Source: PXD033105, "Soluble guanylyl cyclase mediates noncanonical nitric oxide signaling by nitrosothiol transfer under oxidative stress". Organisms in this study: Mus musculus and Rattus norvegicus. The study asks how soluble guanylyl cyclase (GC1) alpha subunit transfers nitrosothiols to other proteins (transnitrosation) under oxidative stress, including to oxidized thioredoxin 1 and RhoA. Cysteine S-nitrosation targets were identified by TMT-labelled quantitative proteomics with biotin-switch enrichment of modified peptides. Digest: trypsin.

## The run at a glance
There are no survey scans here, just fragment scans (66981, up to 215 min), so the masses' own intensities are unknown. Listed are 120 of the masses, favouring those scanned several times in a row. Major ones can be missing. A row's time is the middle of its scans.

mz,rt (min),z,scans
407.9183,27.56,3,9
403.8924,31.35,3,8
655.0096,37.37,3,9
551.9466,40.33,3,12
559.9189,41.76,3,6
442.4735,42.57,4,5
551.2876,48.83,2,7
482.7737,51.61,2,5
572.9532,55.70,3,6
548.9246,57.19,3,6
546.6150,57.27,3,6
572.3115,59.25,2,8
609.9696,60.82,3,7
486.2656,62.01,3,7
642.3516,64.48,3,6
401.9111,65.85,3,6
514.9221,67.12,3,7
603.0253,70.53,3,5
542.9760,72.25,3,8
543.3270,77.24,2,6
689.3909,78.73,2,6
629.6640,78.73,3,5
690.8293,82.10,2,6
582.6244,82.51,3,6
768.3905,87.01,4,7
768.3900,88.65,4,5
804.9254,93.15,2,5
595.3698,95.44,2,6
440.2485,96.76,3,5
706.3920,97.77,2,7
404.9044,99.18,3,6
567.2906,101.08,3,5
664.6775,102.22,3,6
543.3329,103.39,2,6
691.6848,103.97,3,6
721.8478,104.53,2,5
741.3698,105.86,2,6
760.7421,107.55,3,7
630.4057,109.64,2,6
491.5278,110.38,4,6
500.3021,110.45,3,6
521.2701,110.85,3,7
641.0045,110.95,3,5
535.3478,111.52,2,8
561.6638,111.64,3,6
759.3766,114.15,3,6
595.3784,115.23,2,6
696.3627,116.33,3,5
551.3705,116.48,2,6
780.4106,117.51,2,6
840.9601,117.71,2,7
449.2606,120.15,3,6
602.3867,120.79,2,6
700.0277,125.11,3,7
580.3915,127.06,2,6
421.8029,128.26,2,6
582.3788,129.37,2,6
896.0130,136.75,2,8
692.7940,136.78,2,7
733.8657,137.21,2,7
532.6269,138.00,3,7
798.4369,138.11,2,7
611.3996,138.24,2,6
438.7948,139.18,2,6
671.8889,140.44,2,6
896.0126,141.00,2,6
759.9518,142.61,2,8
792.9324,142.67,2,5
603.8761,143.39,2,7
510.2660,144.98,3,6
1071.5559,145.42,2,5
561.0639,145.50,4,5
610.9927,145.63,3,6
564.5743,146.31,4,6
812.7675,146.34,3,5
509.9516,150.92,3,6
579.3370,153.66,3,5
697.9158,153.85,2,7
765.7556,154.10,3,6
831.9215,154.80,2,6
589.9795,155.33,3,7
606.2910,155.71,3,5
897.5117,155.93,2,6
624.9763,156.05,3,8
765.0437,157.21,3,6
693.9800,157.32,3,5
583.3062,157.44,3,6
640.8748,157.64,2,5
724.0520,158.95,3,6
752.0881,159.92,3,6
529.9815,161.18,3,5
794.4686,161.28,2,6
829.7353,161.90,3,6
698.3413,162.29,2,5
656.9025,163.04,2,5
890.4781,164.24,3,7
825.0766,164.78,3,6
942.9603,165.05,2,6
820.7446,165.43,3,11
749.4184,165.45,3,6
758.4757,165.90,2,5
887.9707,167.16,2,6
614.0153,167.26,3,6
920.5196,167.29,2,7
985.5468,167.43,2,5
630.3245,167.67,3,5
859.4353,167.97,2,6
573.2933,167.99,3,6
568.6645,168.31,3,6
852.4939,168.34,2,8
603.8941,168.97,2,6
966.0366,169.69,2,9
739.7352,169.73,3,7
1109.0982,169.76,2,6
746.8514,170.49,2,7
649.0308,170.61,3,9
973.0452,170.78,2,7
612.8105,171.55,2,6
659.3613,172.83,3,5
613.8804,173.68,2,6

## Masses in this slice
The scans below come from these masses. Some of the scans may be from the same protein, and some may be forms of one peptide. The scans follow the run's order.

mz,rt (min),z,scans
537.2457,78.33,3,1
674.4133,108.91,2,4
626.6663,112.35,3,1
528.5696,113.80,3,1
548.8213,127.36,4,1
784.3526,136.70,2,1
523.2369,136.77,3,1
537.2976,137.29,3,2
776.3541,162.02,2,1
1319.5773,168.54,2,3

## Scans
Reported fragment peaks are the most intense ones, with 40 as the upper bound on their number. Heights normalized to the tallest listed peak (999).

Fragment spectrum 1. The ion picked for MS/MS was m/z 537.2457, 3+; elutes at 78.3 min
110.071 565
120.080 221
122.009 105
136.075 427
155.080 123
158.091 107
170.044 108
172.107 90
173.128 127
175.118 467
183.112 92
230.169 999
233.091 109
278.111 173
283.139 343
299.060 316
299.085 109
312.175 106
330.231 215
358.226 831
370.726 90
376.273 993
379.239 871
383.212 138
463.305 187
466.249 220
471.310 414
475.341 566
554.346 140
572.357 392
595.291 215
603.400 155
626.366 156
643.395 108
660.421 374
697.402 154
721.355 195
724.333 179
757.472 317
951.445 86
Candidates, best first:
1. (+229.16)-QLTC(+45.99)TEEM(+15.99)AHR [confident]
From: Na(+)/H(+) exchange regulatory cofactor NHE-RF2 (Nherf2, Q920G2, Rattus norvegicus)
Assigned peaks: 110.071 (H immonium) | 158.091 (y1-NH3+) | 175.118 (y1+) | 230.169 (intact tag) | 312.175 (y2+) | 330.231 (a1+) | 358.226 (b1+) | 383.212 (y3+) | 466.249 (y4-CH4SO+) | 471.310 (b2+) | 554.346 (b3-H2O+) | 572.357 (b3+) | 595.291 (y5-CH4SO+) | 721.355 (b4+) | 724.333 (y6-CH4SO+) | 951.445 (b6+)

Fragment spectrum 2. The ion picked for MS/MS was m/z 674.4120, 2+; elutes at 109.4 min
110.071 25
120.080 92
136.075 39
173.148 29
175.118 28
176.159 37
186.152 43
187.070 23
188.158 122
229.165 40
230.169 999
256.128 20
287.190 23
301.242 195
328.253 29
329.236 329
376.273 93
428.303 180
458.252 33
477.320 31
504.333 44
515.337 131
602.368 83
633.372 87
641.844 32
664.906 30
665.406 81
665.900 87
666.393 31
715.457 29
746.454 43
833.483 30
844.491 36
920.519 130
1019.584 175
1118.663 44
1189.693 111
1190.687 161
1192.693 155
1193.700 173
Candidates, best first:
1. (+229.16)-VVSSIEQK(+229.16) [confident]
From: 14-3-3 protein zeta/delta (Ywhaz, P63102, Rattus norvegicus)
Assigned peaks: 230.169 (intact tag) | 301.242 (a1+) | 329.236 (b1+) | 376.273 (y1+) | 428.303 (b2+) | 504.333 (y2+) | 515.337 (b3+) | 602.368 (b4+) | 633.372 (y3+) | 665.406 (p-H2O++) | 665.900 (p-NH3++) | 715.457 (b5+) | 746.454 (y4+) | 833.483 (y5+) | 844.491 (b6+) | 920.519 (y6+) | 1019.584 (y7+)

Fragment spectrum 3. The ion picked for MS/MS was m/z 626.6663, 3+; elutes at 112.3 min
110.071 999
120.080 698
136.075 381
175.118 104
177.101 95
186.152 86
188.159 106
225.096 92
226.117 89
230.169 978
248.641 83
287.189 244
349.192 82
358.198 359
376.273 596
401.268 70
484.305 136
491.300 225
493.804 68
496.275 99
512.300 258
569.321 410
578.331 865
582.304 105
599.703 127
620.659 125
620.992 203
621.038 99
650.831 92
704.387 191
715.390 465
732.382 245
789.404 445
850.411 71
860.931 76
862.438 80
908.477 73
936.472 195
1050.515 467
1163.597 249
Candidates, best first:
1. (+229.16)-GPQGYGFNLHSDK(+229.16) [confident]
From: Na(+)/H(+) exchange regulatory cofactor NHE-RF2 (Nherf2, Q920G2, Rattus norvegicus)
Assigned peaks: 110.071 (H immonium) | 120.080 (F immonium) | 136.075 (Y immonium) | 225.096 (int HS) | 226.117 (int PQ) | 230.169 (intact tag) | 287.189 (b1+) | 349.192 (y4-H2O++) | 358.198 (y4++) | 376.273 (y1+) | 484.305 (a3+) | 491.300 (y2+) | 512.300 (b3+) | 569.321 (b4+) | 578.331 (y3+) | 620.659 (p-H2O+++) | 620.992 (p-NH3+++) | 650.831 (b10++) | 704.387 (a5+) | 715.390 (y4+) | 732.382 (b5+) | 789.404 (b6+) | 908.477 (a7+) | 936.472 (b7+) | 1050.515 (b8+) | 1163.597 (b9+)

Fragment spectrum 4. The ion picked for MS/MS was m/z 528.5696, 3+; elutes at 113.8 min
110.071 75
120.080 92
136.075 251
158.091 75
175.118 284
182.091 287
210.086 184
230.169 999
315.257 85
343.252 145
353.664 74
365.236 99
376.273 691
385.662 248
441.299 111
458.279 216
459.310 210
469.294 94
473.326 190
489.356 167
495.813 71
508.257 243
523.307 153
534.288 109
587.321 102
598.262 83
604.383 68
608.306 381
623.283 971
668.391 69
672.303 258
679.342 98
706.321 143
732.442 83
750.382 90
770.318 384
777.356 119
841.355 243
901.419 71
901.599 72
Candidates, best first:
1. (+229.16)-YDDM(+15.99)AAC(+45.99)M(+15.99)K(+229.16) [confident]
From: 14-3-3 protein zeta/delta (Ywhaz, P63102, Rattus norvegicus)
Assigned peaks: 136.075 (Y immonium) | 230.169 (intact tag) | 365.236 (a1+) | 376.273 (y1+) | 459.310 (y2-CH4SO+) | 508.257 (b2+) | 523.307 (y2+) | 608.306 (y3-CH4SO+) | 623.283 (b3+) | 672.303 (y3+) | 679.342 (y4-CH4SO+) | 706.321 (b4-CH4SO+) | 750.382 (y5-CH4SO+) | 770.318 (b4+) | 777.356 (b5-CH4SO+) | 841.355 (b5+)

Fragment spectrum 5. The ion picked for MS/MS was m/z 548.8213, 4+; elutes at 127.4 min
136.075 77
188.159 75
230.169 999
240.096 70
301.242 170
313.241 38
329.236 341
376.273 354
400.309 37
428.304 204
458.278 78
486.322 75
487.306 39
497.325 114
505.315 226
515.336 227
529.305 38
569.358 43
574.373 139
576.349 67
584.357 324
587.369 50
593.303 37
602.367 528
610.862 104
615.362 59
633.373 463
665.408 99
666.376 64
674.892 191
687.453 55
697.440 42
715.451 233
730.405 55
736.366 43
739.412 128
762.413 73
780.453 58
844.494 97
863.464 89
Relative to scan 2, this peptide measures about 844.45 Da heavier. Shared peaks include scan 2's b1+, b2+, b3+, b4+, b5+, b6+ and y1+.
Candidates, best first:
1. (+229.16)-VVSSIEQK(+229.16)TEGAEK(+229.16) [confident]
From: 14-3-3 protein zeta/delta (Ywhaz, P63102, Rattus norvegicus)
Assigned peaks: 230.169 (intact tag) | 301.242 (a1+) | 329.236 (b1+) | 376.273 (y1+) | 400.309 (a2+) | 428.304 (b2+) | 486.322 (int QK(+229.16)) | 487.306 (y2-H2O+) | 497.325 (b3-H2O+) | 505.315 (y2+) | 515.336 (b3+) | 569.358 (int QK(+229.16)T-H2O) | 574.373 (a4+) | 576.349 (y3+) | 584.357 (b4-H2O+) | 587.369 (int QK(+229.16)T) | 602.367 (b4+) | 610.862 (y7++) | 615.362 (y4-H2O+) | 633.373 (y4+) | 665.408 (b8++) | 666.376 (y8-NH3++) | 674.892 (y8++) | 687.453 (a5+) | 697.440 (b5-H2O+) | 715.451 (b5+) | 730.405 (y9-H2O++) | 739.412 (y9++) | 762.413 (y5+) | 780.453 (b10++) | 844.494 (b6+) | 863.464 (y6+)

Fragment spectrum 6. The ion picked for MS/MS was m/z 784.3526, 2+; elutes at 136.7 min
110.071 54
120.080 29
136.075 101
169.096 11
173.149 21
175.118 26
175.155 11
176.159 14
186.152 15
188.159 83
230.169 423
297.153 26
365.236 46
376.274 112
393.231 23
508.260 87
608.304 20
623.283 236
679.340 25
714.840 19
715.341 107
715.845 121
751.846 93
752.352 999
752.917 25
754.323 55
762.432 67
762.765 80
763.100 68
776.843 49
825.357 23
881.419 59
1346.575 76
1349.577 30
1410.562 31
Against scan 4, the neutral mass is about 16.00 Da lighter. The peaks in common include that scan's b2+, b3+ and y1+. Moved by the same mass: that scan's b4+ to 754.323, b5+ to 825.357.
Candidates, best first:
1. (+229.16)-YDDMAAC(+45.99)M(+15.99)K(+229.16) [confident]
From: 14-3-3 protein zeta/delta (Ywhaz, P63102, Rattus norvegicus)
Assigned peaks: 136.075 (Y immonium) | 230.169 (intact tag) | 365.236 (a1+) | 376.274 (y1+) | 393.231 (b1+) | 508.260 (b2+) | 608.304 (y3-CH4SO+) | 623.283 (b3+) | 679.340 (y4-CH4SO+) | 752.352 (p-CH4SO++) | 754.323 (b4+) | 825.357 (b5+) | 881.419 (y6-CH4SO+)

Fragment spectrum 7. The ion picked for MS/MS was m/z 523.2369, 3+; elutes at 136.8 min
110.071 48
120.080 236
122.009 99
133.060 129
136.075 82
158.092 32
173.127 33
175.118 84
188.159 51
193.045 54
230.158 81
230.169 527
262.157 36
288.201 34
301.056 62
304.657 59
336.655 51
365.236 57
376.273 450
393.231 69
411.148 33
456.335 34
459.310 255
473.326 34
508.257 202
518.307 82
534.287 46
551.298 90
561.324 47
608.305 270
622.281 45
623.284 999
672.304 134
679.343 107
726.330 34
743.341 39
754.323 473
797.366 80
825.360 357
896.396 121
Same neutral mass as scan 6, at another charge and at about the same time. Shared peaks include that scan's b1+, b2+, b3+, b4+, b5+ and y1+.
Candidates, best first:
1. (+229.16)-YDDMAAC(+45.99)M(+15.99)K(+229.16) [confident]
From: 14-3-3 protein zeta/delta (Ywhaz, P63102, Rattus norvegicus)
Assigned peaks: 136.075 (Y immonium) | 230.158 (y2-CH4SO++) | 230.169 (intact tag) | 262.157 (y2++) | 304.657 (y3-CH4SO++) | 336.655 (y3++) | 365.236 (a1+) | 376.273 (y1+) | 393.231 (b1+) | 459.310 (y2-CH4SO+) | 508.257 (b2+) | 608.305 (y3-CH4SO+) | 623.284 (b3+) | 672.304 (y3+) | 679.343 (y4-CH4SO+) | 726.330 (a4+) | 743.341 (y4+) | 754.323 (b4+) | 797.366 (a5+) | 825.360 (b5+) | 896.396 (b6+)

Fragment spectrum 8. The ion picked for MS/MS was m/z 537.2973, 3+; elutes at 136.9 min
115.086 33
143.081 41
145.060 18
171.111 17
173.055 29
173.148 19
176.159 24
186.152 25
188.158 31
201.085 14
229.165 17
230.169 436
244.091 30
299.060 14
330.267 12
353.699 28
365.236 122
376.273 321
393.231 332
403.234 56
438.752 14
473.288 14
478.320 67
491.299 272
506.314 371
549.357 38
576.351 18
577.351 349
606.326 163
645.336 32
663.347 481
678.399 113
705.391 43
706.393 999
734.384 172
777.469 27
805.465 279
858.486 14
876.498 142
Candidates, best first:
1. (+229.16)-YLAEVAAGDDK(+229.16) [confident]
From: 14-3-3 protein zeta/delta (Ywhaz, P63102, Rattus norvegicus)
Assigned peaks: 115.086 (int AA-CO) | 143.081 (int AA) | 145.060 (int GD-CO) | 171.111 (int VA) | 173.055 (int GD) | 201.085 (int AE) | 230.169 (intact tag) | 244.091 (int AGD) | 365.236 (a1+) | 376.273 (y1+) | 393.231 (b1+) | 473.288 (y2-H2O+) | 478.320 (a2+) | 491.299 (y2+) | 506.314 (b2+) | 549.357 (a3+) | 577.351 (b3+) | 606.326 (y3+) | 645.336 (y4-H2O+) | 663.347 (y4+) | 678.399 (a4+) | 706.393 (b4+) | 734.384 (y5+) | 777.469 (a5+) | 805.465 (b5+) | 858.486 (b6-H2O+) | 876.498 (b6+)

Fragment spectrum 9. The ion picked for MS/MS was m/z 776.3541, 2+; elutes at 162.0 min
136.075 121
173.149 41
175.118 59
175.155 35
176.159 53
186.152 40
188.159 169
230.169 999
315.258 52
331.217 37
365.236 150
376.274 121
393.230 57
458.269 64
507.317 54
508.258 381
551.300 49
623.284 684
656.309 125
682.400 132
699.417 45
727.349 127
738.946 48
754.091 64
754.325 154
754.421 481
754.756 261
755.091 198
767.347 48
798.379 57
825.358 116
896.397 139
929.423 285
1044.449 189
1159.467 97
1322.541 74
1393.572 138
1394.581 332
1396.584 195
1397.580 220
Compared with scan 7, the neutral mass is about 16.00 Da lighter. Shared peaks include that scan's b1+, b2+, b3+, b4+, b5+, b6+ and y1+. Moved by the same mass: that scan's y3+ to 656.309, y4+ to 727.349.
Candidates, best first:
1. (+229.16)-YDDMAAC(+45.99)MK(+229.16) [confident]
From: 14-3-3 protein zeta/delta (Ywhaz, P63102, Rattus norvegicus)
Assigned peaks: 136.075 (Y immonium) | 230.169 (intact tag) | 365.236 (a1+) | 376.274 (y1+) | 393.230 (b1+) | 507.317 (y2+) | 508.258 (b2+) | 623.284 (b3+) | 656.309 (y3+) | 727.349 (y4+) | 754.325 (b4+) | 767.347 (p-H2O++) | 798.379 (y5+) | 825.358 (b5+) | 896.397 (b6+) | 929.423 (y6+) | 1044.449 (y7+) | 1159.467 (y8+)

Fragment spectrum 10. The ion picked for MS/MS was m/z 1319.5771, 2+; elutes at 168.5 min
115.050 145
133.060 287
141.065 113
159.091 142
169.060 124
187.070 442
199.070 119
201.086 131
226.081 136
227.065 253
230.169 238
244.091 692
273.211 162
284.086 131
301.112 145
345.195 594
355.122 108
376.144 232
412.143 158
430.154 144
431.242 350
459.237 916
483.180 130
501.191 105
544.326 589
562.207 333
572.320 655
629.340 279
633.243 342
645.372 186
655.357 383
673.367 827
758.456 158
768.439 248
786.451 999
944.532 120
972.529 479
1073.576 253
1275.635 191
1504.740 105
Candidates, best first:
1. (+229.16)-DNLTLWTSDTQGDEAEAGEGGEN [confident]
From: 14-3-3 protein zeta/delta (Ywhaz, P63102, Rattus norvegicus)
Assigned peaks: 115.050 (y1-H2O+) | 133.060 (y1+) | 159.091 (W immonium) | 169.060 (int GE-H2O) | 187.070 (int GE) | 201.086 (int EA) | 230.169 (intact tag) | 244.091 (y2-H2O+) | 301.112 (y3-H2O+) | 345.195 (b1+) | 376.144 (y4+) | 430.154 (int QGDE) | 431.242 (a2+) | 459.237 (b2+) | 544.326 (a3+) | 562.207 (y6+) | 572.320 (b3+) | 633.243 (y7+) | 645.372 (a4+) | 655.357 (b4-H2O+) | 673.367 (b4+) | 758.456 (a5+) | 768.439 (b5-H2O+) | 786.451 (b5+) | 944.532 (a6+) | 972.529 (b6+) | 1073.576 (b7+) | 1275.635 (b9+) | 1504.740 (b11+)

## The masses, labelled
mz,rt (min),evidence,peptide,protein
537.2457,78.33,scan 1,(+229.16)-QLTC(+45.99)TEEM(+15.99)AHR,Nherf2
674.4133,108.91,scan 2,(+229.16)-VVSSIEQK(+229.16),Ywhaz
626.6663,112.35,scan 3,(+229.16)-GPQGYGFNLHSDK(+229.16),Nherf2
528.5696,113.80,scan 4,(+229.16)-YDDM(+15.99)AAC(+45.99)M(+15.99)K(+229.16),Ywhaz
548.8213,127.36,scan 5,(+229.16)-VVSSIEQK(+229.16)TEGAEK(+229.16),Ywhaz
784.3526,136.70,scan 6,(+229.16)-YDDMAAC(+45.99)M(+15.99)K(+229.16),Ywhaz
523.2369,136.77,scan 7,(+229.16)-YDDMAAC(+45.99)M(+15.99)K(+229.16),Ywhaz
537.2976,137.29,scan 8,(+229.16)-YLAEVAAGDDK(+229.16),Ywhaz
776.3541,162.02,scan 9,(+229.16)-YDDMAAC(+45.99)MK(+229.16),Ywhaz
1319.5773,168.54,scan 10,(+229.16)-DNLTLWTSDTQGDEAEAGEGGEN,Ywhaz

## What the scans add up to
- Scans 1 and 3: 2 peptides of Na(+)/H(+) exchange regulatory cofactor NHE-RF2 (Nherf2, Q920G2, Rattus norvegicus). These scans cover residues 100-110 and 157-169 of its 337 residues.
- Scans 2, 4, 5, 6, 7, 8, 9 and 10: 5 peptides of 14-3-3 protein zeta/delta (Ywhaz, P63102, Rattus norvegicus). These scans cover residues 19-27, 61-74, 128-138 and 223-245 of its 245 residues.